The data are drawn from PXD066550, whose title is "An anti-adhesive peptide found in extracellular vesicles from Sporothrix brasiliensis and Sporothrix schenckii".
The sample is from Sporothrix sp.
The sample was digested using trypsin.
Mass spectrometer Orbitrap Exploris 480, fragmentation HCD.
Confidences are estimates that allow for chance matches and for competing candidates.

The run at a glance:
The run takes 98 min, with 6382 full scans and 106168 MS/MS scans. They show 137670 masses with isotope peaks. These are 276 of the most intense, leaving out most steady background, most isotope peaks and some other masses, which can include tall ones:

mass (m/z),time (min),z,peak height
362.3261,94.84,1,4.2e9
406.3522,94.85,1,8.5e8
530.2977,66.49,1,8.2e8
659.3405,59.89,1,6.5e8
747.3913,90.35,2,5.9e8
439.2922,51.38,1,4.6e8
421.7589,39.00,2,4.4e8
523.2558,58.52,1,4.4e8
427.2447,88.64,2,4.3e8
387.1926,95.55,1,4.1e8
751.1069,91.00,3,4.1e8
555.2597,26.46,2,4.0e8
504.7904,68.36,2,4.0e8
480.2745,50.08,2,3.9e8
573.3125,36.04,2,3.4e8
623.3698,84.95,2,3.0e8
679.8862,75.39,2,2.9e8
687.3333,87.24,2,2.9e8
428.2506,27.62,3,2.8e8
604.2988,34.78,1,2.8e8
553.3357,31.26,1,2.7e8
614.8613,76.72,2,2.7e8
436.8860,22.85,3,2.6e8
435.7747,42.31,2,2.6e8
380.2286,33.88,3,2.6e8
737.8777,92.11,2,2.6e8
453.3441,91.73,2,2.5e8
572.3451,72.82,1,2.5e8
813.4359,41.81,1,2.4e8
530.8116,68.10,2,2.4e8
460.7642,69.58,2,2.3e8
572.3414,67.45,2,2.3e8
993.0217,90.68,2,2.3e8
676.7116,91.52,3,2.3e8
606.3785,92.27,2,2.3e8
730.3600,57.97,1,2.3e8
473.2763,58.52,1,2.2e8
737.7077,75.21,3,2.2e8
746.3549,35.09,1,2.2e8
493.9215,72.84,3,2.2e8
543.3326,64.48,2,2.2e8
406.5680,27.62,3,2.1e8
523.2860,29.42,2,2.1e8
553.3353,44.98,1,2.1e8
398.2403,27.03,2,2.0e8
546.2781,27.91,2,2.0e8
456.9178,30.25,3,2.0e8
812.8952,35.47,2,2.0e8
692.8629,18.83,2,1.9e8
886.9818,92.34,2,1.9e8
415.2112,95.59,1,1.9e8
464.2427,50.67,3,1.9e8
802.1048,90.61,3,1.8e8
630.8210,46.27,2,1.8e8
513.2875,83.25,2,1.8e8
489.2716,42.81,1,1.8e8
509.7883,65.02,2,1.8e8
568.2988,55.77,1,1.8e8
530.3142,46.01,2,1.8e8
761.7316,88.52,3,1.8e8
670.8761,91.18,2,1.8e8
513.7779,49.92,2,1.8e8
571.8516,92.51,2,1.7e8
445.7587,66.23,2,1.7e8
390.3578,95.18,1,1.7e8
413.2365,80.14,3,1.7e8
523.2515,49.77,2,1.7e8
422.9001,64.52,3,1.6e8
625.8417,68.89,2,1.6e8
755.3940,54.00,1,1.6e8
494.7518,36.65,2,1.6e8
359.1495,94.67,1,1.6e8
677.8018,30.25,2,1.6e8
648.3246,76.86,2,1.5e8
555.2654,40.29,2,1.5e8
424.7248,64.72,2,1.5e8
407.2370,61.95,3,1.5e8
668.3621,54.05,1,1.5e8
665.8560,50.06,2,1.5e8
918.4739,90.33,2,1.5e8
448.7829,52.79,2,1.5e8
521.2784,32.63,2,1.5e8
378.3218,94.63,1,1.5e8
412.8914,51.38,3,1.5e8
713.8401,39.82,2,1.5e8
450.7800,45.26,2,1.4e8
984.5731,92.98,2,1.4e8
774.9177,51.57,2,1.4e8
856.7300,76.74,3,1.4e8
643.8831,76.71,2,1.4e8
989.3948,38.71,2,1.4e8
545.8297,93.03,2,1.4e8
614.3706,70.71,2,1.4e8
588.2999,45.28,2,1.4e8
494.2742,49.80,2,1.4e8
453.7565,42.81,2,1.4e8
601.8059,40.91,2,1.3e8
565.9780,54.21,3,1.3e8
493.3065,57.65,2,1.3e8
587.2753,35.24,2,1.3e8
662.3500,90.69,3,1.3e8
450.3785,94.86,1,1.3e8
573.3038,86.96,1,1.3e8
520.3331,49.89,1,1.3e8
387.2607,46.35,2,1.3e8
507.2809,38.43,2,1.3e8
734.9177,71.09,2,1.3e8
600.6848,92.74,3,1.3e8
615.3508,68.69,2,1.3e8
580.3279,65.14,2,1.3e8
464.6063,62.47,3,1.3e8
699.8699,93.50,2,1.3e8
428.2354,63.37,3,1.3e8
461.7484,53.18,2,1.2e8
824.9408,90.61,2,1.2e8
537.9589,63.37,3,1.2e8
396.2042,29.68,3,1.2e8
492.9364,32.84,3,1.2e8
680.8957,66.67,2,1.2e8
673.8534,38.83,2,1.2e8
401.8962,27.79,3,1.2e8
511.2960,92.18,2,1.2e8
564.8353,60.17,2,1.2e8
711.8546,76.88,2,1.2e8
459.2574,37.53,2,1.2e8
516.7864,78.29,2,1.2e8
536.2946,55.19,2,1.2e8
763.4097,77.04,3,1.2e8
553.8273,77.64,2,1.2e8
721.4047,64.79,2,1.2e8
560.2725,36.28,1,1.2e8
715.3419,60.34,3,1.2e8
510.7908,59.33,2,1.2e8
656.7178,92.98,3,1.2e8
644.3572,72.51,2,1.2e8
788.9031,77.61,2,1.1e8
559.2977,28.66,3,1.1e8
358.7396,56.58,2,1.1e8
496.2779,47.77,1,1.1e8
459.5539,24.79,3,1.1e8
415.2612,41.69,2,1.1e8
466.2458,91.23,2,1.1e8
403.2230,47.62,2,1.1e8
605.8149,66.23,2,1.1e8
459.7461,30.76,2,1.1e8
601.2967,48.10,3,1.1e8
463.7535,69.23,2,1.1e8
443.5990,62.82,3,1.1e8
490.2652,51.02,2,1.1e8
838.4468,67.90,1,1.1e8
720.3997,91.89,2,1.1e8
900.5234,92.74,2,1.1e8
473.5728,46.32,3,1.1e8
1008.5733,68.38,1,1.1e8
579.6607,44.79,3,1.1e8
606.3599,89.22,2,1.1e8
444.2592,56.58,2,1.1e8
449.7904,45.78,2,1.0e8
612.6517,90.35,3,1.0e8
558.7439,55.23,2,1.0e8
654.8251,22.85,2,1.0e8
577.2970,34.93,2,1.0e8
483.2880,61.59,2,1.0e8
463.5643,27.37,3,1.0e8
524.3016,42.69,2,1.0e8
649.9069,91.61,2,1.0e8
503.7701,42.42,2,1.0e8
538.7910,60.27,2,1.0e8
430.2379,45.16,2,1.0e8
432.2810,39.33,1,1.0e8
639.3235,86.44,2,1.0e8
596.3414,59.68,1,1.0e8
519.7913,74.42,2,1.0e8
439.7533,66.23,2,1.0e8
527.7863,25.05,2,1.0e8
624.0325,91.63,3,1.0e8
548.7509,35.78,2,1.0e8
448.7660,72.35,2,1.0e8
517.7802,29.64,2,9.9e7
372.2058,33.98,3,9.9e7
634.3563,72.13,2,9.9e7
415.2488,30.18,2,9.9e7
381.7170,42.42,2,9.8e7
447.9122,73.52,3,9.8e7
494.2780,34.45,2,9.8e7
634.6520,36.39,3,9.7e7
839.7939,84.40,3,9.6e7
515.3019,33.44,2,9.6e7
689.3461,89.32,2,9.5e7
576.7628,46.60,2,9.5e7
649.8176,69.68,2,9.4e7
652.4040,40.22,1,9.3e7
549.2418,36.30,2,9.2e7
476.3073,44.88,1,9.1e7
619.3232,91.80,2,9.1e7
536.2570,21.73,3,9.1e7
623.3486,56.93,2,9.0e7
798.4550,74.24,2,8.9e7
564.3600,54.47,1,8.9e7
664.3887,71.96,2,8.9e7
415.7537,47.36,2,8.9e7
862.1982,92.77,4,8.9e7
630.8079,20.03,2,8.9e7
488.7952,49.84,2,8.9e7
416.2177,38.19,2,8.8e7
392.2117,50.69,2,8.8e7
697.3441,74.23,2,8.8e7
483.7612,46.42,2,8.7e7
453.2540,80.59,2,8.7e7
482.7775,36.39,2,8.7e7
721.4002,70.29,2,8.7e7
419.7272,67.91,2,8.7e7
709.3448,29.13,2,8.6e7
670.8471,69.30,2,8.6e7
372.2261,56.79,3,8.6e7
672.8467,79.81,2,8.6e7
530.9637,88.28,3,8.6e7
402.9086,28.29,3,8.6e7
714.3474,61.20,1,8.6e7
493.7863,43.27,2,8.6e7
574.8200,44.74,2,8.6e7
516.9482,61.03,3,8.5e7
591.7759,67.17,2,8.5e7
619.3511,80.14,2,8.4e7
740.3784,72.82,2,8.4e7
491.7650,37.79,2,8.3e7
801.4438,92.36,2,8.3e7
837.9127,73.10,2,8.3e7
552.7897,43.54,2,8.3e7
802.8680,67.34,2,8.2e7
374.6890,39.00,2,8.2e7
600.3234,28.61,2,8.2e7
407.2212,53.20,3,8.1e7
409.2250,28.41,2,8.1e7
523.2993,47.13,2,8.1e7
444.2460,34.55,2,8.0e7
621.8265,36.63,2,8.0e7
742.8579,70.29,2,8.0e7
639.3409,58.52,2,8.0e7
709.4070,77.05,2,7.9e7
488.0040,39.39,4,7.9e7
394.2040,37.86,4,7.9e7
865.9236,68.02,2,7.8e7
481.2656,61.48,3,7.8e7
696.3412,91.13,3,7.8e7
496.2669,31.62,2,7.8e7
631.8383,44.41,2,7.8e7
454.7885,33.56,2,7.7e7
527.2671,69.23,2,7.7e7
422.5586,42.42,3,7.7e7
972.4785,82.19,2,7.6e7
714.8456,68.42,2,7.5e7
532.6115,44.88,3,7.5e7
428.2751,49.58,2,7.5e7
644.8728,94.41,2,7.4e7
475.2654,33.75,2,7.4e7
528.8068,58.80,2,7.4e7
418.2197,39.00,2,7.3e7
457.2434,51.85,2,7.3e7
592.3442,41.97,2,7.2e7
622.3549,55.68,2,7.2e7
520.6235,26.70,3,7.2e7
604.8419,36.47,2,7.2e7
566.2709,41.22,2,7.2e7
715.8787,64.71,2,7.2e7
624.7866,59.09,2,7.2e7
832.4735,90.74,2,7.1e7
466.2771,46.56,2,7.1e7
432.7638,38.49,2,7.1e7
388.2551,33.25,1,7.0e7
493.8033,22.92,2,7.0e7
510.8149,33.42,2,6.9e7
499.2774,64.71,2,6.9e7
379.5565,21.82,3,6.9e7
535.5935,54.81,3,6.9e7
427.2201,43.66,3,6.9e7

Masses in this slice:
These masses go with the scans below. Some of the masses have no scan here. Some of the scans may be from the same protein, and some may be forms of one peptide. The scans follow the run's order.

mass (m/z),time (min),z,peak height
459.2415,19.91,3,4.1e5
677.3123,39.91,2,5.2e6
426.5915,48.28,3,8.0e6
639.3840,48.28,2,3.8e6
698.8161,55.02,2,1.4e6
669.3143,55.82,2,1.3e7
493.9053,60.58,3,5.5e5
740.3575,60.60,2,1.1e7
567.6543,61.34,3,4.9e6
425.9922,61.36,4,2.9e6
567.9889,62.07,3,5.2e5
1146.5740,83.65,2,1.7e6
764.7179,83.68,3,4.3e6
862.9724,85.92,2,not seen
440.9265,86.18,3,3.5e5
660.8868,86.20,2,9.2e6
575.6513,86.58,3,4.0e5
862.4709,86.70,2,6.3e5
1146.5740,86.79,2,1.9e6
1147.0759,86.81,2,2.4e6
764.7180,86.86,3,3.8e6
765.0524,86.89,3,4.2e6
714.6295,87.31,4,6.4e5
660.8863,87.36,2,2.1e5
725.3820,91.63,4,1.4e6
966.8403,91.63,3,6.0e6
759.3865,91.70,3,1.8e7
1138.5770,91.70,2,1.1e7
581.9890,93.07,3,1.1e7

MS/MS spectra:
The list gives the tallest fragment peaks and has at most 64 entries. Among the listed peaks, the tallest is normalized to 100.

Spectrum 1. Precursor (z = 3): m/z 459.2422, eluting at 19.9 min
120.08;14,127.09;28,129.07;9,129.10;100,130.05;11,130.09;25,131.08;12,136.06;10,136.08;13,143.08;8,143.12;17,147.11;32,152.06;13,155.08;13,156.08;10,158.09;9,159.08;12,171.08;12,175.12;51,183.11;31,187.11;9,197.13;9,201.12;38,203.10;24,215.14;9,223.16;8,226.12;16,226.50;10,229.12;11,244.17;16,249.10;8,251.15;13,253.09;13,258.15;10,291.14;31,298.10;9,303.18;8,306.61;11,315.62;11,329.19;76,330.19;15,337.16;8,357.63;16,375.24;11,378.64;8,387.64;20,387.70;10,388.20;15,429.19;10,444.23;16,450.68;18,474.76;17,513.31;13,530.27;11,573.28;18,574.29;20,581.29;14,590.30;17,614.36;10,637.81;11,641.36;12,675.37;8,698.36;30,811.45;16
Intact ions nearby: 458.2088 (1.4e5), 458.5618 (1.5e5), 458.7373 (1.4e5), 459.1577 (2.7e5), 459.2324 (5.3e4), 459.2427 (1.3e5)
Annotated peaks:
* 175.12 = y1 +R
* 375.24 = y3 +TV
* 698.36 = y6 +GEH
* 811.45 = y7 +L
* 474.76 = y8^2 +H
* 574.29 = y10^2 +AQ
* 229.12 = b2 +EV
* 158.09 = y1-17
* 530.27 = y9-17^2
* 201.12 = a2
Plausible peptides:
#1 EVAQHLGEHTVR, 99%
Source protein: ATP synthase subunit beta (ATP2, A0ABP0BD72, Sporothrix eucalyptigena)

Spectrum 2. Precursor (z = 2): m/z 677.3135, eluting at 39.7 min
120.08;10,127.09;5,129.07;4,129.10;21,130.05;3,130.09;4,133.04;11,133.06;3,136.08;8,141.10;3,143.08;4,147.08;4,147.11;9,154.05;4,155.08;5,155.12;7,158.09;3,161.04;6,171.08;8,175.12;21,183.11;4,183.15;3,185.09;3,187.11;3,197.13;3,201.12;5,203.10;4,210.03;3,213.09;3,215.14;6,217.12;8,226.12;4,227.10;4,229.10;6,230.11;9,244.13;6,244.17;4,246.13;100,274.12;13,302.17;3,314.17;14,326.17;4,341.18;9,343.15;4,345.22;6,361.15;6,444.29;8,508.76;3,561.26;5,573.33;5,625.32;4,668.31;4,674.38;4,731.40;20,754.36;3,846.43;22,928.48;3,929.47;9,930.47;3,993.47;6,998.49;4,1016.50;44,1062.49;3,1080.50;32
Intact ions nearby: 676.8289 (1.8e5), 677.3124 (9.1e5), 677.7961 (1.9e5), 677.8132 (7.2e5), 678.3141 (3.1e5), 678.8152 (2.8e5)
Annotated peaks:
* 175.12 = y1 +R
* 444.29 = y4 +GLV
* 674.38 = y6 +TE
* 731.40 = y7 +G
* 846.43 = y8 +D
* 993.47 = y9 +M(+15.99)
* 1080.50 = y10 +S
* 274.12 = b2 +C(+57.02)I
* 361.15 = b3 +S
* 158.09 = y1-17
* 929.47 = y9-64
* 1016.50 = y10-64
* 1062.49 = y10-18
* 343.15 = b3-18
* 133.04 = a1
* 246.13 = a2
* 668.31 = prec-18^2
* 183.11 = IS-18 internal
* 201.12 = IS internal
Plausible peptides:
#1 C(+57.02)ISM(+15.99)DGTEGLVR, 99%
Source protein: ATP synthase subunit beta (ATP2, A0ABP0BD72, Sporothrix eucalyptigena)

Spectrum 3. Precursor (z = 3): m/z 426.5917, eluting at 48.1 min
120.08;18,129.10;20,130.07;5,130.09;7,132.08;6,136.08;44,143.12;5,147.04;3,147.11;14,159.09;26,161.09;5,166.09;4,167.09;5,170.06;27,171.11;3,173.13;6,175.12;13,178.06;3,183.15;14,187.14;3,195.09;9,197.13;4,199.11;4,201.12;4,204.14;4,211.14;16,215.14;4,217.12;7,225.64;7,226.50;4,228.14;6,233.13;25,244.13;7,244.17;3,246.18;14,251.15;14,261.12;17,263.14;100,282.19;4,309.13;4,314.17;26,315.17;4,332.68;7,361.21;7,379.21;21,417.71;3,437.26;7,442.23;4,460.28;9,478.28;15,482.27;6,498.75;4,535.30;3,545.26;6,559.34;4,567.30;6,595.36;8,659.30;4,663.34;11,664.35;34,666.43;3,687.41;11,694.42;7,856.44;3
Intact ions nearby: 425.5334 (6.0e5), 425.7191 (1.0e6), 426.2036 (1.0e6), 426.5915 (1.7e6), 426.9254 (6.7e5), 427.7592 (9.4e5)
Annotated peaks:
* 147.11 = y1 +K
* 246.18 = y2 +V
* 361.21 = y3 +D
* 460.28 = y4 +V
* 559.34 = y5 +V
* 687.41 = y7 +GA
* 251.15 = b2 +IH
* 379.21 = b3 +Q
* 478.28 = b4 +V
* 129.10 = y1-18
* 130.09 = y1-17
Plausible peptides:
#1 IHQVIGAVVDVK, 99%
Source protein: ATP synthase subunit beta (ATP2, A0ABP0BD72, Sporothrix eucalyptigena)

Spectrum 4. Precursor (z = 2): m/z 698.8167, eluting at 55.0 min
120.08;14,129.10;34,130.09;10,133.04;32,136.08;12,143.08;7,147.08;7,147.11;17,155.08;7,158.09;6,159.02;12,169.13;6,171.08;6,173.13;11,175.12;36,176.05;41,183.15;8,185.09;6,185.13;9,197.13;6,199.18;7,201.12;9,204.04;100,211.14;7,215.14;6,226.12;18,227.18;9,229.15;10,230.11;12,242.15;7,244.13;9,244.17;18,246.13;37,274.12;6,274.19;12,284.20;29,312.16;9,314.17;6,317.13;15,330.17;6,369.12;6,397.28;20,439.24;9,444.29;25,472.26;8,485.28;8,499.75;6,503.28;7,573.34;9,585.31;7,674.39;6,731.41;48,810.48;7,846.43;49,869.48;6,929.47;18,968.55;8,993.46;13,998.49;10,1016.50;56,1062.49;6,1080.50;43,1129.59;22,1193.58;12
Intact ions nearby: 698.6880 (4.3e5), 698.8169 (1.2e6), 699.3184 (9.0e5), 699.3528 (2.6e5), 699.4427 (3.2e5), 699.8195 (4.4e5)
Compared with scan 2, this peptide measures about 43.01 Da heavier. Shared peaks include scan 2's y1, y4, y6, y7, y8, y9 and y10. Shifted by that mass: scan 2's b2 to 317.13.
Annotated peaks:
* 175.12 = y1 +R
* 274.19 = y2 +V
* 444.29 = y4 +GL
* 573.34 = y5 +E
* 674.39 = y6 +T
* 731.41 = y7 +G
* 846.43 = y8 +D
* 993.46 = y9 +M(+15.99)
* 1080.50 = y10 +S
* 1193.58 = y11 +I
* 204.04 = b1 +(+43.01)-C(+57.02)
* 317.13 = b2 +I
* 158.09 = y1-17
* 929.47 = y9-64
* 1016.50 = y10-64
* 1062.49 = y10-18
* 1129.59 = y11-64
* 176.05 = a1
* 173.13 = IS-28 internal
* 201.12 = IS internal
* 133.04 = imm. C(cam)
Plausible peptides:
#1 (+43.01)-C(+57.02)ISM(+15.99)DGTEGLVR, 90%
Source protein: ATP synthase subunit beta (ATP2, A0ABP0BD72, Sporothrix eucalyptigena)

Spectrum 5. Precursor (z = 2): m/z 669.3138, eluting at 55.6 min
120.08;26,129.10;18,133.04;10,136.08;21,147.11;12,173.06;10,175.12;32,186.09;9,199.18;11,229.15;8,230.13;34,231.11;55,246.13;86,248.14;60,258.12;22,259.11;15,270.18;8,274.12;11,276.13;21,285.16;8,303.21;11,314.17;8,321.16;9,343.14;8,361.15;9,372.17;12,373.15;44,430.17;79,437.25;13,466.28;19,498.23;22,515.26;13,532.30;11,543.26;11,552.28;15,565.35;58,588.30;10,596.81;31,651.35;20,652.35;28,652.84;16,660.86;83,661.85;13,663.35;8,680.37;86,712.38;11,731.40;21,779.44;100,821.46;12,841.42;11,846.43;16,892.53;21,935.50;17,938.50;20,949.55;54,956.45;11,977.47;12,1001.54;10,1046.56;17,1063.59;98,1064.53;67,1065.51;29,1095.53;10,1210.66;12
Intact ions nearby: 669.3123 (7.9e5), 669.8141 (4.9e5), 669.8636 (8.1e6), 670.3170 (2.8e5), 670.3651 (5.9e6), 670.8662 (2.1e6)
Relative to scan 2, this peptide measures about 16.00 Da lighter. Recurring here: that scan's b2, b3, y1, y7 and y8. Moved by the same mass: scan 2's y9 to 977.47.
Annotated peaks:
* 175.12 = y1 +R
* 731.40 = y7
* 846.43 = y8 +D
* 977.47 = y9 +M
* 274.12 = b2 +C(+57.02)I
* 361.15 = b3 +S
* 343.14 = b3-18
* 133.04 = a1
* 246.13 = a2
Plausible peptides:
#1 C(+57.02)ISMDGTEGLVR, 80%
#2 something unlisted, 20%
Source protein: ATP synthase subunit beta (ATP2, A0ABP0BD72, Sporothrix eucalyptigena), if the peptide is right

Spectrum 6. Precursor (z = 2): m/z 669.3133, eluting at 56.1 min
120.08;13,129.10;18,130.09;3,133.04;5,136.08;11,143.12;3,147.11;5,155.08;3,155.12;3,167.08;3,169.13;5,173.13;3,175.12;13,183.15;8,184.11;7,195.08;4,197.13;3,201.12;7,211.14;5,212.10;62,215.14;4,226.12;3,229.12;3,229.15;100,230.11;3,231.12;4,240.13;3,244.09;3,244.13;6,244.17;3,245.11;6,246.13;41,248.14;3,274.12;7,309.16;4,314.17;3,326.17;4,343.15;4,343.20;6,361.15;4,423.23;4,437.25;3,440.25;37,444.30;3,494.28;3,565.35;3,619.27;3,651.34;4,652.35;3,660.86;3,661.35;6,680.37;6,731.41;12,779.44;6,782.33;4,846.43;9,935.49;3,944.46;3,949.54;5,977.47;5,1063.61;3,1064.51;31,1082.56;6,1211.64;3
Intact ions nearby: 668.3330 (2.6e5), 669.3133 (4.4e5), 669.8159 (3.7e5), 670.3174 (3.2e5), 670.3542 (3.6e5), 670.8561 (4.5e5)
Relative to scan 2, the neutral mass is about 16.00 Da lighter. Recurring here: that scan's b2, b3, y1, y4, y7 and y8. Shifted by that mass: that scan's y9 to 977.47, y10 to 1064.51.
Annotated peaks:
* 175.12 = y1 +R
* 444.30 = y4 +GLV
* 731.41 = y7 +GTE
* 846.43 = y8 +D
* 977.47 = y9 +M
* 1064.51 = y10 +S
* 274.12 = b2 +C(+57.02)I
* 361.15 = b3 +S
* 343.15 = b3-18
* 133.04 = a1
* 246.13 = a2
Plausible peptides:
#1 C(+57.02)ISMDGTEGLVR, 99%
Source protein: ATP synthase subunit beta (ATP2, A0ABP0BD72, Sporothrix eucalyptigena)

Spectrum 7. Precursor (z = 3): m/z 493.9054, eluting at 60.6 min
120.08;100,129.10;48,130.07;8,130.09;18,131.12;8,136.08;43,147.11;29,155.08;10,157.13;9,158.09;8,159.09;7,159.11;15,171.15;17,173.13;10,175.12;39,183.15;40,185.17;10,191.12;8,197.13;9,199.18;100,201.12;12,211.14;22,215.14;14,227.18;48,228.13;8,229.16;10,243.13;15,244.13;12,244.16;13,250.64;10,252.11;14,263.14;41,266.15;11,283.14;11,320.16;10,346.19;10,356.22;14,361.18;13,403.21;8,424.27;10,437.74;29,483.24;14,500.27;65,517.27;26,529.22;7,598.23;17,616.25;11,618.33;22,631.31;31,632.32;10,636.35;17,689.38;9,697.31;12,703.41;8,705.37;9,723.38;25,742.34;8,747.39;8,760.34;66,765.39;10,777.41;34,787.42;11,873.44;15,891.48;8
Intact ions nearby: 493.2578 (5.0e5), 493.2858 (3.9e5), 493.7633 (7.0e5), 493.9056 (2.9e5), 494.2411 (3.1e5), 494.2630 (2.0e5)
Annotated peaks:
* 175.12 = y1 +R
* 361.18 = y3 +GE
* 517.27 = y5 +GV
* 618.33 = y6 +T
* 765.39 = y7 +F
* 252.11 = b2 +(+43.01)-AH
* 529.22 = b5 +GGY
* 616.25 = b6 +S
* 158.09 = y1-17
* 747.39 = y7-18
* 598.23 = b6-18
* 697.31 = b7-18
* 120.08 = imm. F
* 136.08 = imm. Y
Plausible peptides:
#1 (+43.01)-AHGGYSVFTGVGER, 80%
#2 something unlisted, 20%
Source protein: ATP synthase subunit beta (ATP2, A0ABP0BD72, Sporothrix eucalyptigena), if the peptide is right

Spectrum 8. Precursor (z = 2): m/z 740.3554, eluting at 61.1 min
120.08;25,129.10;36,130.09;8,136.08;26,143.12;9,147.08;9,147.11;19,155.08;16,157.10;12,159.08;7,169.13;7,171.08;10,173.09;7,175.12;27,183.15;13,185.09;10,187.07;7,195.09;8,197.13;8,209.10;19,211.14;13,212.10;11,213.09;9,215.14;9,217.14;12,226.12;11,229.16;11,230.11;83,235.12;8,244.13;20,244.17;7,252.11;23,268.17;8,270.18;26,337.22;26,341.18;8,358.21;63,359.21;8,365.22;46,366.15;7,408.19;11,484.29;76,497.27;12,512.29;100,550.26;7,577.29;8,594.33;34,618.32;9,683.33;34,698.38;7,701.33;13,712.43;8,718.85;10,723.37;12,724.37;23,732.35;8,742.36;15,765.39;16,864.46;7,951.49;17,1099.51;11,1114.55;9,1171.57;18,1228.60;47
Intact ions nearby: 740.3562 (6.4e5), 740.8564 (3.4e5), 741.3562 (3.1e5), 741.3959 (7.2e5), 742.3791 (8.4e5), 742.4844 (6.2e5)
Annotated peaks:
* 175.12 = y1 +R
* 618.32 = y6
* 765.39 = y7 +F
* 864.46 = y8 +V
* 951.49 = y9 +S
* 1114.55 = y10 +Y
* 1171.57 = y11 +G
* 1228.60 = y12 +G
* 683.33 = y13^2 +H
* 252.11 = b2 +(+43.01)-AH
* 366.15 = b4 +GG
* 120.08 = imm. F
* 136.08 = imm. Y
Plausible peptides:
#1 (+43.01)-AHGGYSVFTGVGER, 85%
#2 something unlisted, 15%
Source protein: ATP synthase subunit beta (ATP2, A0ABP0BD72, Sporothrix eucalyptigena)

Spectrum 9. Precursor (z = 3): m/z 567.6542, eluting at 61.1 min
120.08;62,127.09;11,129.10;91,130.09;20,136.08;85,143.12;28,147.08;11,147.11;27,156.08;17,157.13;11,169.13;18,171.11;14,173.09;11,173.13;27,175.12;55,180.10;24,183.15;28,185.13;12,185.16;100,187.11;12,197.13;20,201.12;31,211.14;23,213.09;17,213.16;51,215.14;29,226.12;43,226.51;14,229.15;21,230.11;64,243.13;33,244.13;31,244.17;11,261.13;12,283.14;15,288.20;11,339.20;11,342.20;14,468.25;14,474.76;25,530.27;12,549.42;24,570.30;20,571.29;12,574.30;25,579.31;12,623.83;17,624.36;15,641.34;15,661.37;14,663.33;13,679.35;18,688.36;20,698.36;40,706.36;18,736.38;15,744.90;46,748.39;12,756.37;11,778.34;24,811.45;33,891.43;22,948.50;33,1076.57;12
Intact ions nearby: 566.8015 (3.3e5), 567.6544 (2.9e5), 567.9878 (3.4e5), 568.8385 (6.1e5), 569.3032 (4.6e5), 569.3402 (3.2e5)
Relative to scan 1, the neutral mass is about 325.24 Da heavier. Shared peaks include scan 1's y1, y6, y7, y8^2 and y10^2.
Annotated peaks:
* 175.12 = y1 +R
* 641.34 = y5
* 698.36 = y6 +G
* 811.45 = y7 +L
* 948.50 = y8 +H
* 474.76 = y8^2
* 1076.57 = y9 +Q
* 574.30 = y10^2 +A
* 623.83 = y11^2 +V
* 688.36 = y12^2 +E
* 744.90 = y13^2 +L
* 213.16 = b2 +LV
* 530.27 = y9-17^2
* 679.35 = y12-18^2
* 736.38 = y13-17^2
* 185.16 = a2
* 342.20 = VLE internal
Plausible peptides:
#1 LVLEVAQHLGEHTVR, 99%
Source protein: ATP synthase subunit beta (ATP2, A0ABP0BD72, Sporothrix eucalyptigena)

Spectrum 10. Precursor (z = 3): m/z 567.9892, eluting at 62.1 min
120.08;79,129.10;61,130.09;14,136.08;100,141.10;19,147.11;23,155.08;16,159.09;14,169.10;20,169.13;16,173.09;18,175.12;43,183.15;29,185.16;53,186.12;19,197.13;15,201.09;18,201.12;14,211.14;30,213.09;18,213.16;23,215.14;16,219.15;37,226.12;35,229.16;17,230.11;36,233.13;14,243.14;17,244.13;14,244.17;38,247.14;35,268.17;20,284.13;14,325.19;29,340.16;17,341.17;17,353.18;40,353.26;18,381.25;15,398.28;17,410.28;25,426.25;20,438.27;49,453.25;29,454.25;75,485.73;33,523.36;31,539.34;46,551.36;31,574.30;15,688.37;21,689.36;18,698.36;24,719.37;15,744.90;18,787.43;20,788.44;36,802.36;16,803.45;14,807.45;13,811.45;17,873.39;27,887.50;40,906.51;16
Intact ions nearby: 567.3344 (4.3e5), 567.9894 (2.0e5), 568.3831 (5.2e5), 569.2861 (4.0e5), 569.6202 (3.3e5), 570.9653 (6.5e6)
Annotated peaks:
* 175.12 = y1 +R
* 698.36 = y6
* 811.45 = y7 +L
* 574.30 = y10^2 +AQH
* 688.37 = y12^2 +EV
* 744.90 = y13^2 +L
* 213.16 = b2 +LV
* 341.17 = y6-17^2
* 185.16 = a2
Plausible peptides:
#1 LVLEVAQHLGEHTVR isolated at M+1, 70%
#2 something unlisted, 30%
Source protein: ATP synthase subunit beta (ATP2, A0ABP0BD72, Sporothrix eucalyptigena), if the peptide is right

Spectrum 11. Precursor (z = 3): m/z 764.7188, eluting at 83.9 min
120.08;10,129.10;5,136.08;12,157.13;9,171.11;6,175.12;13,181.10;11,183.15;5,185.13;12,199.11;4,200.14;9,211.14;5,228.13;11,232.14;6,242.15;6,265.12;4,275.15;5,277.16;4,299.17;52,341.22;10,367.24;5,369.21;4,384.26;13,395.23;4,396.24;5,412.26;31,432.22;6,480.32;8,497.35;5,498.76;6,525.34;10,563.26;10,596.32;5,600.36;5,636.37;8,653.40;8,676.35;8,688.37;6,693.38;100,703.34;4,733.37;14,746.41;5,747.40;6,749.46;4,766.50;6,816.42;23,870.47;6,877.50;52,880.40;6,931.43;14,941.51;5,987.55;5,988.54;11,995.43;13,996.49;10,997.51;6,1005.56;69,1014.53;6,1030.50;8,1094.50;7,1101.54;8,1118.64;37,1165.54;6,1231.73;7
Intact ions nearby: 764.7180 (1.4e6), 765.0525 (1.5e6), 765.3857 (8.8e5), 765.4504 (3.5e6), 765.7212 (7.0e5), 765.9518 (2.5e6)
Annotated peaks:
* 175.12 = y1 +R
* 432.22 = y3 +QE
* 563.26 = y4 +M
* 676.35 = y5 +L
* 733.37 = y6 +G
* 880.40 = y7 +M(+15.99)
* 995.43 = y8 +D
* 1094.50 = y9 +V
* 1165.54 = y10 +A
* 211.14 = b2 +IP
* 369.21 = b4 +SA
* 688.37 = b7 +VGY
* 816.42 = b8 +Q
* 1014.53 = b10 +PT
* 931.43 = y8-64
* 1030.50 = y9-64
* 1101.54 = y10-64
* 183.15 = a2
* 341.22 = a4
* 136.08 = imm. Y
Plausible peptides:
#1 IPSAVGYQPTLAVDM(+15.99)GLMQER, 99%
Source protein: ATP synthase subunit beta (ATP2, A0ABP0BD72, Sporothrix eucalyptigena)

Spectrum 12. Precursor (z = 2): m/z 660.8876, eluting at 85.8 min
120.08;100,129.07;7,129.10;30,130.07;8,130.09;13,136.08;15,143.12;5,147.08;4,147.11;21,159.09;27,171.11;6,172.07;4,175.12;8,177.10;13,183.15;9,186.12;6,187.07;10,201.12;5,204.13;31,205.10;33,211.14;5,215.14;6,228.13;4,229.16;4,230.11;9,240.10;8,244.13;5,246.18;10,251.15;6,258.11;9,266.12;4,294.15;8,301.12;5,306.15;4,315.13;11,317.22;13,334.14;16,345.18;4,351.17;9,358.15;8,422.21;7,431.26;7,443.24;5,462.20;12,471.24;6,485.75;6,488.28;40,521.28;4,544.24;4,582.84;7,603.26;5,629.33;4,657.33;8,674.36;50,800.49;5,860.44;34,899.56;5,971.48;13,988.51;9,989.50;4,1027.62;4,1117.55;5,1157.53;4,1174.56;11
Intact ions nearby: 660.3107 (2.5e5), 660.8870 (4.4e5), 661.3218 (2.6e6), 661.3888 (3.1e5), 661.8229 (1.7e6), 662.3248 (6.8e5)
Against scan 3, this peptide measures about 43.01 Da heavier. Recurring here: scan 3's y1 and y2. Shifted by that mass: that scan's b2 to 294.15, b3 to 422.21, b4 to 521.28.
Annotated peaks:
* 147.11 = y1 +K
* 246.18 = y2 +V
* 800.49 = y8
* 899.56 = y9 +V
* 1027.62 = y10 +Q
* 582.84 = y11^2 +H
* 294.15 = b2 +(+43.01)-IH
* 422.21 = b3 +Q
* 521.28 = b4 +V
* 130.09 = y1-17
* 229.16 = y2-17
* 674.36 = b6-17
* 129.10 = a1
* 228.13 = GAV internal
Plausible peptides:
#1 (+43.01)-IHQVIGAVVDVK, 90%
Source protein: ATP synthase subunit beta (ATP2, A0ABP0BD72, Sporothrix eucalyptigena)

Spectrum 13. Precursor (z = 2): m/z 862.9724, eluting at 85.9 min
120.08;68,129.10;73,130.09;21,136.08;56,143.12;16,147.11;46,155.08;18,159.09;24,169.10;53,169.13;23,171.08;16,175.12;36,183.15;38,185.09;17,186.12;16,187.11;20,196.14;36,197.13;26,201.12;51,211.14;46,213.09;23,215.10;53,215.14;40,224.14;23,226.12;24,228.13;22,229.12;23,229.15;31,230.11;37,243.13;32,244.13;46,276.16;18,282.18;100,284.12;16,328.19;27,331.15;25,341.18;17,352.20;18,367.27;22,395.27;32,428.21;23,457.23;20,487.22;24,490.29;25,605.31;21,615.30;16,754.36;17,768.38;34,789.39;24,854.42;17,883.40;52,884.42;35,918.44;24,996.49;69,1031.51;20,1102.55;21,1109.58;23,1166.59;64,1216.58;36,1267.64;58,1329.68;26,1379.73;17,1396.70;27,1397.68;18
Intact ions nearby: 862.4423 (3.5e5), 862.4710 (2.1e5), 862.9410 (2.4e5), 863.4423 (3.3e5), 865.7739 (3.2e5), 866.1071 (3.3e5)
Annotated peaks:
* 147.11 = y1 +K
* 789.39 = y7
* 918.44 = y8 +E
* 1031.51 = y9 +L
* 1102.55 = y10 +A
* 1216.58 = y11 +N
* 1329.68 = y12 +L
* 211.14 = b2 +LP
* 282.18 = b3 +A
* 395.27 = b4 +I
* 129.10 = y1-18
* 130.09 = y1-17
* 183.15 = a2
* 367.27 = a4
* 428.21 = NALE internal
Plausible peptides:
#1 LPAILNALETQNNGQK isolated at M+1, 99%
Source protein: ATP synthase subunit beta (ATP2, A0ABP0BD72, Sporothrix eucalyptigena)

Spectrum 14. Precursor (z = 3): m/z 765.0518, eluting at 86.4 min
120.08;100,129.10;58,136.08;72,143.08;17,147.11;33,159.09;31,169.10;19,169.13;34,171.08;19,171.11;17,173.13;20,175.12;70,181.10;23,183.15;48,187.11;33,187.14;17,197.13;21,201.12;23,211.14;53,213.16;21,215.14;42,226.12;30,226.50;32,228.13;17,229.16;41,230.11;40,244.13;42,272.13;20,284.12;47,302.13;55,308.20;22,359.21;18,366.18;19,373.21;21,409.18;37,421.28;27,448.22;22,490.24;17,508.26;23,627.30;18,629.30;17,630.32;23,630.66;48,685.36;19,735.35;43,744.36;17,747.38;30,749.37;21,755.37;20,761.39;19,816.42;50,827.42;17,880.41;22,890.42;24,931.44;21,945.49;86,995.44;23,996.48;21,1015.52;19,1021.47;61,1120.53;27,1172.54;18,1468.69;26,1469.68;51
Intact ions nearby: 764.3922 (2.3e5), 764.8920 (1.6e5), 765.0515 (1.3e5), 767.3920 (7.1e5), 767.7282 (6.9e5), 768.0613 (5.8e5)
Annotated peaks:
* 175.12 = y1 +R
* 749.37 = y6
* 880.41 = y7 +M
* 995.44 = y8 +D
* 211.14 = b2 +IP
* 816.42 = b8
* 366.18 = y6-18^2
* 931.44 = y8-64
* 183.15 = a2
* 136.08 = imm. Y
Plausible peptides:
#1 IPSAVGYQPTLAVDMGLM(+15.99)QER isolated at M+1, 70%
#2 something unlisted, 30%
Source protein: ATP synthase subunit beta (ATP2, A0ABP0BD72, Sporothrix eucalyptigena), if the peptide is right

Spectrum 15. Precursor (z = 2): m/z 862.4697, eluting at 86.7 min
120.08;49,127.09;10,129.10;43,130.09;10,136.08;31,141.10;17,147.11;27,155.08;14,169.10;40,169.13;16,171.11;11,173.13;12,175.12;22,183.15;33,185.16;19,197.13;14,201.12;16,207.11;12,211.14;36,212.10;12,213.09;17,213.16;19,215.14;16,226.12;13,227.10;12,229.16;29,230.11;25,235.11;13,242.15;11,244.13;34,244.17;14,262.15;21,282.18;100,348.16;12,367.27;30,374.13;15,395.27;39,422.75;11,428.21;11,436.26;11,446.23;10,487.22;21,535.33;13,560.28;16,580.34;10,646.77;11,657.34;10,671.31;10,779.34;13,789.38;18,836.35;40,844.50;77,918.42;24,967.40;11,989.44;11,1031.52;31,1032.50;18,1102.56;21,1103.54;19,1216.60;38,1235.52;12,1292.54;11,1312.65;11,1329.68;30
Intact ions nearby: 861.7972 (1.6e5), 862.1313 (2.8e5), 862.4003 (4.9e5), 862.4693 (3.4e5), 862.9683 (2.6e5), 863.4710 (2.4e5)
Annotated peaks:
* 147.11 = y1 +K
* 446.23 = y4 +NGQ
* 560.28 = y5 +N
* 789.38 = y7 +TQ
* 918.42 = y8 +E
* 1031.52 = y9 +L
* 1102.56 = y10 +A
* 1216.60 = y11 +N
* 1329.68 = y12 +L
* 211.14 = b2 +LP
* 282.18 = b3 +A
* 395.27 = b4 +I
* 129.10 = y1-18
* 130.09 = y1-17
* 671.31 = y6-17
* 1312.65 = y12-17
* 183.15 = a2
* 367.27 = a4
* 428.21 = NALE internal
* 580.34 = PAILNA internal
Plausible peptides:
#1 LPAILNALETQNNGQK, 99%
Source protein: ATP synthase subunit beta (ATP2, A0ABP0BD72, Sporothrix eucalyptigena)

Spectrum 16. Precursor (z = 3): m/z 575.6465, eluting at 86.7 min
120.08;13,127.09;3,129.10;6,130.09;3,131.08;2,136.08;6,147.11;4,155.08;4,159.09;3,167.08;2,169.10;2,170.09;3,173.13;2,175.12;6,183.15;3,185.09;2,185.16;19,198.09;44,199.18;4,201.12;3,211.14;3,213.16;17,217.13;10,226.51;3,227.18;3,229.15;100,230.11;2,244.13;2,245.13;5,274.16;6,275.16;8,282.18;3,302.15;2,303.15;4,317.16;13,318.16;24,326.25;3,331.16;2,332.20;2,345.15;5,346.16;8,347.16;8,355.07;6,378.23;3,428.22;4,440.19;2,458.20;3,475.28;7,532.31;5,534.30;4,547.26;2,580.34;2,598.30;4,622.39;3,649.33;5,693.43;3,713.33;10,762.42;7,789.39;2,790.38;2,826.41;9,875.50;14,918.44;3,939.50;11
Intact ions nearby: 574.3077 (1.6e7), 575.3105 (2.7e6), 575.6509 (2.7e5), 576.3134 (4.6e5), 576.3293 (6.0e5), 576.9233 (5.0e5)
Relative to scan 15, this peptide measures about 0.99 Da heavier. Shared peaks include scan 15's b2, b3 and y1. Moved by the same mass: scan 15's y7 to 790.38.
Annotated peaks:
* 147.11 = y1 +K
* 332.20 = y3 +GQ
* 790.38 = y7
* 211.14 = b2 +LP
* 282.18 = b3 +A
* 622.39 = b6 +ILN
* 693.43 = b7 +A
* 129.10 = y1-18
* 130.09 = y1-17
* 183.15 = a2
Plausible peptides:
#1 LPAILNALETQNN(+0.98)GQK, 50%
#2 LPAILNALETQN(+0.98)NGQK, 10%
#3 LPAILNALETQNNGQK isolated at M+1, 10%
#4 something unlisted, 30%
The extra dalton could be deamidation or an isotope peak.
Source protein: ATP synthase subunit beta (ATP2, A0ABP0BD72, Sporothrix eucalyptigena), if the peptide is right

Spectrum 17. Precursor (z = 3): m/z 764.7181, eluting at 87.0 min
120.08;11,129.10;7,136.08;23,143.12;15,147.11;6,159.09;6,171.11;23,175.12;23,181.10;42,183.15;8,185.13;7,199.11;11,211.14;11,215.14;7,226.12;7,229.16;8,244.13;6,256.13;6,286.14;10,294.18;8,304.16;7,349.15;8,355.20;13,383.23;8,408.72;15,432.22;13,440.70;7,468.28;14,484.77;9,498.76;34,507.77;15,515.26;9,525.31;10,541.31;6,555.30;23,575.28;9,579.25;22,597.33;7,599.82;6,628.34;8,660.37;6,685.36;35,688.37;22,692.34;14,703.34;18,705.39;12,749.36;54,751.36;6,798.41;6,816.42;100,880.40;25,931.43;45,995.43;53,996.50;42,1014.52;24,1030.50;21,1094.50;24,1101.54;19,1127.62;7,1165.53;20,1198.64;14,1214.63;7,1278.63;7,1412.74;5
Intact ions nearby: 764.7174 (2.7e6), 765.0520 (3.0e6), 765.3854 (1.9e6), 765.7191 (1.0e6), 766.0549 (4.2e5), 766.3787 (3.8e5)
Same precursor as scan 11, but 3 min later. A modification may sit on another residue here, which would move the fragments between the two sites. The peaks in common include scan 11's b8, b10, y1, y3, y7, y8, y9 and y10.
Annotated peaks:
* 175.12 = y1 +R
* 304.16 = y2 +E
* 432.22 = y3 +Q
* 579.25 = y4 +M(+15.99)
* 692.34 = y5 +L
* 749.36 = y6 +G
* 880.40 = y7 +M
* 440.70 = y7^2
* 995.43 = y8 +D
* 1094.50 = y9 +V
* 1165.53 = y10 +A
* 1278.63 = y11 +L
* 211.14 = b2 +IP
* 468.28 = b5 +SAV
* 525.31 = b6 +G
* 688.37 = b7 +Y
* 816.42 = b8 +Q
* 1014.52 = b10 +PT
* 1127.62 = b11 +L
* 1198.64 = b12 +A
* 1412.74 = b14 +VD
* 515.26 = y4-64
* 628.34 = y5-64
* 685.36 = y6-64
* 931.43 = y8-64
* 1030.50 = y9-64
* 1101.54 = y10-64
* 1214.63 = y11-64
* 798.41 = b8-18
* 183.15 = a2
* 660.37 = a7
* 143.12 = AV-28 internal
* 171.11 = AV internal
* 181.10 = PT-18 internal
* 185.13 = LA internal
* 199.11 = PT internal
* 215.14 = TL internal
* 226.12 = QP internal
* 256.13 = PSA internal
* 286.14 = AVD internal
* 349.15 = GYQ internal
* 355.20 = PSAV internal
* 383.23 = PTLA internal
* 575.28 = PSAVGY internal
* 597.33 = PTLAVD internal
* 136.08 = imm. Y
Plausible peptides:
#1 IPSAVGYQPTLAVDMGLM(+15.99)QER, 98%
Source protein: ATP synthase subunit beta (ATP2, A0ABP0BD72, Sporothrix eucalyptigena)

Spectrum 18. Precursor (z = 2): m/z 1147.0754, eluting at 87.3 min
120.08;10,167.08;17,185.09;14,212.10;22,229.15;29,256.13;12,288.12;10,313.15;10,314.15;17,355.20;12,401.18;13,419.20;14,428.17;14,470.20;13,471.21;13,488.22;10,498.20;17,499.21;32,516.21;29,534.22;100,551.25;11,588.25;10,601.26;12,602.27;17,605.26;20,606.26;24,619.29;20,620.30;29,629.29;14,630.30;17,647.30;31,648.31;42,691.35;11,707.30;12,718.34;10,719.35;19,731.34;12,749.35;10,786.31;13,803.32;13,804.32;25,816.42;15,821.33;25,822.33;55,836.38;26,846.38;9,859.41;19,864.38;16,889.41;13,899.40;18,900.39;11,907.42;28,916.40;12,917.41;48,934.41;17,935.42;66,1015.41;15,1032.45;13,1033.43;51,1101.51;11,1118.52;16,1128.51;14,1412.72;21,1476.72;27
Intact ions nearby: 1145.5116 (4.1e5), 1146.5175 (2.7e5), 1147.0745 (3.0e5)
Annotated peaks:
* 718.34 = b8
* 1118.52 = b13
* 719.35 = b8 isotope
Plausible peptides:
#1 SIGQSTGSGANGTSKSGNIEAGRR isolated at M+1, 20%
#2 IPSAVGYQPTLAVDMGLM(+15.99)QER isolated at M+1, 10%
#3 something unlisted, 70%
The evidence is split between these peptides.

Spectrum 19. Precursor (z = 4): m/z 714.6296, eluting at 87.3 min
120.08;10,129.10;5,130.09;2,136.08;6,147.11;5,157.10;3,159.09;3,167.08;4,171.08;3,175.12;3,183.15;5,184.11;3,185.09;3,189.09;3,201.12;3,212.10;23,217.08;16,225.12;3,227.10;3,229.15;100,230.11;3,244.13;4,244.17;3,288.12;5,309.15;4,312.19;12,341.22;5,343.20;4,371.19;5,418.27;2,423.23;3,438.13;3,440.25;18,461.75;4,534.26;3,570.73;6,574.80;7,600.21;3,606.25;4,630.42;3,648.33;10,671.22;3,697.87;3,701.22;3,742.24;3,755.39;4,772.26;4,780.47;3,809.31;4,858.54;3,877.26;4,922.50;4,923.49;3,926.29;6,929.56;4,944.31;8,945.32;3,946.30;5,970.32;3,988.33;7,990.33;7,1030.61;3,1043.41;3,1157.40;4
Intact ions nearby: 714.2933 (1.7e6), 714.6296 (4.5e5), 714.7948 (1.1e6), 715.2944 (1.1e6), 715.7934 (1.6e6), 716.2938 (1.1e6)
Annotated peaks:
* 147.11 = y1 +K
* 418.27 = y4 +TGI
* 630.42 = y6 +LV
* 858.54 = y8 +EV
* 929.56 = y9 +A
* 1030.61 = y10 +T
* 922.50 = b8
* 461.75 = b8^2
* 574.80 = b10^2 +PE
* 648.33 = b11^2 +F
* 697.87 = b12^2 +V
* 755.39 = b13^2 +D
* 129.10 = y1-18
* 130.09 = y1-17
* 201.12 = y4-17^2
* 120.08 = imm. F
Plausible peptides:
#1 FRPIHAEAPEFVDQSTTAEVLVTGIK, 90%
Source protein: ATP synthase subunit beta (ATP2, A0ABP0BD72, Sporothrix eucalyptigena)

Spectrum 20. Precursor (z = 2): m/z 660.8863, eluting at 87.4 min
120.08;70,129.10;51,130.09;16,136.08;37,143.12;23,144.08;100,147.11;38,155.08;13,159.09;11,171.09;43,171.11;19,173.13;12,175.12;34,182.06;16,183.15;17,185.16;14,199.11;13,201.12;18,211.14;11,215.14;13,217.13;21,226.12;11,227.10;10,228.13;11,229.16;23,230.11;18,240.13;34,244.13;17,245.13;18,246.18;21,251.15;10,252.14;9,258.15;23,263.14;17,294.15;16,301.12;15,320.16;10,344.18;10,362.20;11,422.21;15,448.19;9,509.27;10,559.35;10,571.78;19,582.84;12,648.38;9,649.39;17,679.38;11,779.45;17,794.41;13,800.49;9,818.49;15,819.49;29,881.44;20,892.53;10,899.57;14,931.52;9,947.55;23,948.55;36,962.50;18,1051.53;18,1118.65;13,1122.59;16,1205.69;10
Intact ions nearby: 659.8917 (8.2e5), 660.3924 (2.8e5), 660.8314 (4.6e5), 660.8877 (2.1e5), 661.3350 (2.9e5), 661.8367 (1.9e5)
The same precursor as scan 12, but 2 min later. Shared peaks include that scan's b2, b3, y1, y2, y8, y9 and y11^2.
Annotated peaks:
* 147.11 = y1 +K
* 246.18 = y2 +V
* 559.35 = y5 +VVD
* 800.49 = y8 +IGA
* 899.57 = y9 +V
* 582.84 = y11^2 +HQ
* 294.15 = b2 +(+43.01)-IH
* 422.21 = b3 +Q
* 130.09 = y1-17
* 229.16 = y2-17
* 344.18 = y3-17
* 129.10 = a1
Plausible peptides:
#1 (+43.01)-IHQVIGAVVDVK, 90%
Source protein: ATP synthase subunit beta (ATP2, A0ABP0BD72, Sporothrix eucalyptigena)

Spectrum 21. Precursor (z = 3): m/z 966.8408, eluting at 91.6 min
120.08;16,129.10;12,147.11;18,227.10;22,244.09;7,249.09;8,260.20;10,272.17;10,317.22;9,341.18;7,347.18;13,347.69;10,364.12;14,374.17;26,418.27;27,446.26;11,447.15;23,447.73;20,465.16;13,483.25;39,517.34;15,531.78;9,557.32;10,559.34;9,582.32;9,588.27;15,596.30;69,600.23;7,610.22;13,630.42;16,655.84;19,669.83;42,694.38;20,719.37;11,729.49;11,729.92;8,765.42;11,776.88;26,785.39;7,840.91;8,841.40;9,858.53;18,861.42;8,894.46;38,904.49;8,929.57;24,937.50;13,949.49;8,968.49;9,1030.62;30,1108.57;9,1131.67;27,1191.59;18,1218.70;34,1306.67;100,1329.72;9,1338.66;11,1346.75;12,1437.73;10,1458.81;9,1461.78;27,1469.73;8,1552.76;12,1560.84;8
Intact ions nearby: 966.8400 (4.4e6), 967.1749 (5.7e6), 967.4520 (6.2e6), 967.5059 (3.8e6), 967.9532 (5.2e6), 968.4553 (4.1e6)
Compared with scan 19, the neutral mass is about 43.01 Da heavier. The peaks in common include that scan's y1, y4, y6, y8, y9 and y10. Shifted by that mass, divided by the ion's charge: that scan's b8^2 to 483.25, b10^2 to 596.30, b11^2 to 669.83, b12^2 to 719.37, b13^2 to 776.88.
Annotated peaks:
* 147.11 = y1 +K
* 260.20 = y2 +I
* 317.22 = y3 +G
* 418.27 = y4 +T
* 517.34 = y5 +V
* 630.42 = y6 +L
* 729.49 = y7 +V
* 858.53 = y8 +E
* 929.57 = y9 +A
* 1030.62 = y10 +T
* 1131.67 = y11 +T
* 1218.70 = y12 +S
* 1346.75 = y13 +Q
* 1461.78 = y14 +D
* 1560.84 = y15 +V
* 347.18 = b2 +(+43.01)-FR
* 557.32 = b4 +PI
* 694.38 = b5 +H
* 347.69 = b5^2
* 765.42 = b6 +A
* 894.46 = b7 +E
* 447.73 = b7^2
* 483.25 = b8^2 +A
* 531.78 = b9^2 +P
* 1191.59 = b10 +E
* 596.30 = b10^2
* 1338.66 = b11 +F
* 669.83 = b11^2
* 1437.73 = b12 +V
* 719.37 = b12^2
* 1552.76 = b13 +D
* 776.88 = b13^2
* 840.91 = b14^2 +Q
* 129.10 = y1-18
* 1329.72 = y13-17
* 227.10 = PE internal
* 244.09 = DQ internal
* 374.17 = PEF internal
* 588.27 = PEFVD internal
* 120.08 = imm. F
Plausible peptides:
#1 (+43.01)-FRPIHAEAPEFVDQSTTAEVLVTGIK, 85%
#2 something unlisted, 15%
Source protein: ATP synthase subunit beta (ATP2, A0ABP0BD72, Sporothrix eucalyptigena)

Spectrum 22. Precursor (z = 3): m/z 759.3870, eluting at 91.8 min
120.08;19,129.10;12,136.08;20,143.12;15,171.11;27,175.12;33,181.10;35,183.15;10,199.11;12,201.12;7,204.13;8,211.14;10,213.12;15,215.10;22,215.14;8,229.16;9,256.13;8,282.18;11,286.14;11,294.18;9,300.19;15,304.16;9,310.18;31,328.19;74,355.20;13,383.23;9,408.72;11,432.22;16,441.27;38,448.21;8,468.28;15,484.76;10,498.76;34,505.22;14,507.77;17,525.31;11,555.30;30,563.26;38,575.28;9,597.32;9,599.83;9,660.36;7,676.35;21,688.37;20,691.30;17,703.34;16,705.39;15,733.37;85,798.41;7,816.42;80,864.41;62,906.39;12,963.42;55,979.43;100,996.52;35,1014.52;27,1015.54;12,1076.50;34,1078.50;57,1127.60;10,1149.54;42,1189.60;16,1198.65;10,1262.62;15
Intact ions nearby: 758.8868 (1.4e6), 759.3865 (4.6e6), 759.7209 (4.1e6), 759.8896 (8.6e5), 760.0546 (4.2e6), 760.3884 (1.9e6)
Against scan 17, this peptide measures about 15.99 Da lighter. Recurring here: scan 17's b7, b8, b10, b11, b12, y1, y2 and y3. Moved by the same mass: that scan's y4 to 563.26, y5 to 676.35, y6 to 733.37, y7 to 864.41, y8 to 979.43.
Annotated peaks:
* 175.12 = y1 +R
* 304.16 = y2 +E
* 432.22 = y3 +Q
* 563.26 = y4 +M
* 676.35 = y5 +L
* 733.37 = y6 +G
* 864.41 = y7 +M
* 979.43 = y8 +D
* 1078.50 = y9 +V
* 1149.54 = y10 +A
* 1262.62 = y11 +L
* 211.14 = b2 +IP
* 468.28 = b5 +SAV
* 525.31 = b6 +G
* 688.37 = b7 +Y
* 816.42 = b8 +Q
* 1014.52 = b10 +PT
* 1127.60 = b11 +L
* 1198.65 = b12 +A
* 798.41 = b8-18
* 996.52 = b10-18
* 183.15 = a2
* 143.12 = AV-28 internal
* 171.11 = AV internal
* 181.10 = PT-18 internal
* 199.11 = PT internal
* 215.10 = VD internal
* 215.14 = TL internal
* 256.13 = PSA internal
* 286.14 = AVD internal
* 355.20 = PSAV internal
* 383.23 = PTLA internal
* 575.28 = PSAVGY internal
* 597.32 = PTLAVD internal
* 136.08 = imm. Y
Plausible peptides:
#1 IPSAVGYQPTLAVDMGLMQER, 98%
Source protein: ATP synthase subunit beta (ATP2, A0ABP0BD72, Sporothrix eucalyptigena)

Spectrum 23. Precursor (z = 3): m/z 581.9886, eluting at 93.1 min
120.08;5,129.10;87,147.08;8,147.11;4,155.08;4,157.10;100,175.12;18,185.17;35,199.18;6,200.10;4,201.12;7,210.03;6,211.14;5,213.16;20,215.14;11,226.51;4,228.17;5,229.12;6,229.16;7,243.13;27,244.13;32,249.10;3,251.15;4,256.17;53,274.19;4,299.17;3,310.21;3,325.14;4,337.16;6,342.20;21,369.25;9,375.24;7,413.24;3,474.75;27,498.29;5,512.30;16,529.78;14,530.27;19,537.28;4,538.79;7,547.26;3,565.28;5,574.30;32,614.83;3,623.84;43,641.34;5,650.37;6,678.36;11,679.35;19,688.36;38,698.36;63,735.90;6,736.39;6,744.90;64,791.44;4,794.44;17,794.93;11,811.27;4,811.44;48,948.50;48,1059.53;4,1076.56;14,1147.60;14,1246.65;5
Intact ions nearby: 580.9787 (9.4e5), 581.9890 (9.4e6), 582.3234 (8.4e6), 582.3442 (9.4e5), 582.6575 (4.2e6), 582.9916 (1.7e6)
Against scan 9, the neutral mass is about 43.00 Da heavier. Recurring here: that scan's y7, y8, y8^2, y9, y10^2, y11^2, y12^2 and y13^2. Moved by the same mass: scan 9's b2 to 256.17.
Annotated peaks:
* 175.12 = y1 +R
* 274.19 = y2 +V
* 375.24 = y3 +T
* 512.30 = y4 +H
* 641.34 = y5 +E
* 698.36 = y6 +G
* 811.44 = y7 +L
* 948.50 = y8 +H
* 474.75 = y8^2
* 1076.56 = y9 +Q
* 538.79 = y9^2
* 1147.60 = y10 +A
* 574.30 = y10^2
* 623.84 = y11^2 +V
* 688.36 = y12^2 +E
* 744.90 = y13^2 +L
* 794.44 = y14^2 +V
* 157.10 = b1 +(+43.01)-L
* 256.17 = b2 +V
* 369.25 = b3 +L
* 498.29 = b4 +E
* 1059.53 = y9-17
* 529.78 = y9-18^2
* 530.27 = y9-17^2
* 614.83 = y11-18^2
* 679.35 = y12-18^2
* 736.39 = y13-17^2
* 129.10 = a1
* 228.17 = a2
* 185.17 = VL-28 internal
* 200.10 = AQ internal
* 201.12 = TV internal
* 213.16 = VL internal
* 215.14 = LE-28 internal
* 229.12 = EV internal
* 243.13 = LE internal
* 251.15 = HL internal
* 299.17 = VAQ internal
* 337.16 = AQH internal
* 342.20 = VLE internal
* 413.24 = LEVA internal
Plausible peptides:
#1 (+43.01)-LVLEVAQHLGEHTVR, 85%
#2 something unlisted, 15%
Source protein: ATP synthase subunit beta (ATP2, A0ABP0BD72, Sporothrix eucalyptigena)

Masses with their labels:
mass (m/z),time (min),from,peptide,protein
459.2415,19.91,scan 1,EVAQHLGEHTVR,ATP2
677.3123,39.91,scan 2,C(+57.02)ISM(+15.99)DGTEGLVR,ATP2
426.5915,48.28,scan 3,IHQVIGAVVDVK,ATP2
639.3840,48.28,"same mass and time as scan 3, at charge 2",IHQVIGAVVDVK,ATP2
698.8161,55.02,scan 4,(+43.01)-C(+57.02)ISM(+15.99)DGTEGLVR,ATP2
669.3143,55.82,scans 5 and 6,C(+57.02)ISMDGTEGLVR,ATP2
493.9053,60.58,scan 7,(+43.01)-AHGGYSVFTGVGER (uncertain),"ATP2, if the peptide is right"
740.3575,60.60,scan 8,(+43.01)-AHGGYSVFTGVGER,ATP2
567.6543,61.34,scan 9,LVLEVAQHLGEHTVR,ATP2
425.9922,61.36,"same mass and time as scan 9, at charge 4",LVLEVAQHLGEHTVR,ATP2
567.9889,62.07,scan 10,LVLEVAQHLGEHTVR isolated at M+1 (uncertain),"ATP2, if the peptide is right"
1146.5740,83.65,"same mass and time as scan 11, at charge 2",IPSAVGYQPTLAVDM(+15.99)GLMQER,ATP2
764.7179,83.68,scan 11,IPSAVGYQPTLAVDM(+15.99)GLMQER,ATP2
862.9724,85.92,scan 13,LPAILNALETQNNGQK isolated at M+1,ATP2
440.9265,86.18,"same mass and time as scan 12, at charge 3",(+43.01)-IHQVIGAVVDVK,ATP2
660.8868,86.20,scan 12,(+43.01)-IHQVIGAVVDVK,ATP2
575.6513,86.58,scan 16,LPAILNALETQNN(+0.98)GQK (uncertain),"ATP2, if the peptide is right"
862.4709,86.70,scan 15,LPAILNALETQNNGQK,ATP2
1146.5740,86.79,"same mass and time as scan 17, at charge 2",IPSAVGYQPTLAVDMGLM(+15.99)QER,ATP2
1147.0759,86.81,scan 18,SIGQSTGSGANGTSKSGNIEAGRR isolated at M+1 (only a guess),-
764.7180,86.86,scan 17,IPSAVGYQPTLAVDMGLM(+15.99)QER,ATP2
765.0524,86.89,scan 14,IPSAVGYQPTLAVDMGLM(+15.99)QER isolated at M+1 (uncertain),"ATP2, if the peptide is right"
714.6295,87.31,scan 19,FRPIHAEAPEFVDQSTTAEVLVTGIK,ATP2
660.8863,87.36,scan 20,(+43.01)-IHQVIGAVVDVK,ATP2
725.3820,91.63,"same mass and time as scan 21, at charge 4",(+43.01)-FRPIHAEAPEFVDQSTTAEVLVTGIK,ATP2
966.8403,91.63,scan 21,(+43.01)-FRPIHAEAPEFVDQSTTAEVLVTGIK,ATP2
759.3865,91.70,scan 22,IPSAVGYQPTLAVDMGLMQER,ATP2
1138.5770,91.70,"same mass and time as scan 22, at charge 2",IPSAVGYQPTLAVDMGLMQER,ATP2
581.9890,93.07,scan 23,(+43.01)-LVLEVAQHLGEHTVR,ATP2

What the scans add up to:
- Scans 1, 2, 3, 4, 6, 8, 9, 11, 12, 13, 15, 17, 19, 20, 21, 22 and 23: 8 peptides of ATP synthase subunit beta (ATP2, A0ABP0BD72, Sporothrix eucalyptigena). These scans cover residues 50-61, 67-109, 151-176, 214-227 and 312-332 of its 517 residues. Scans 5, 7, 10, 14 and 16 may belong here too.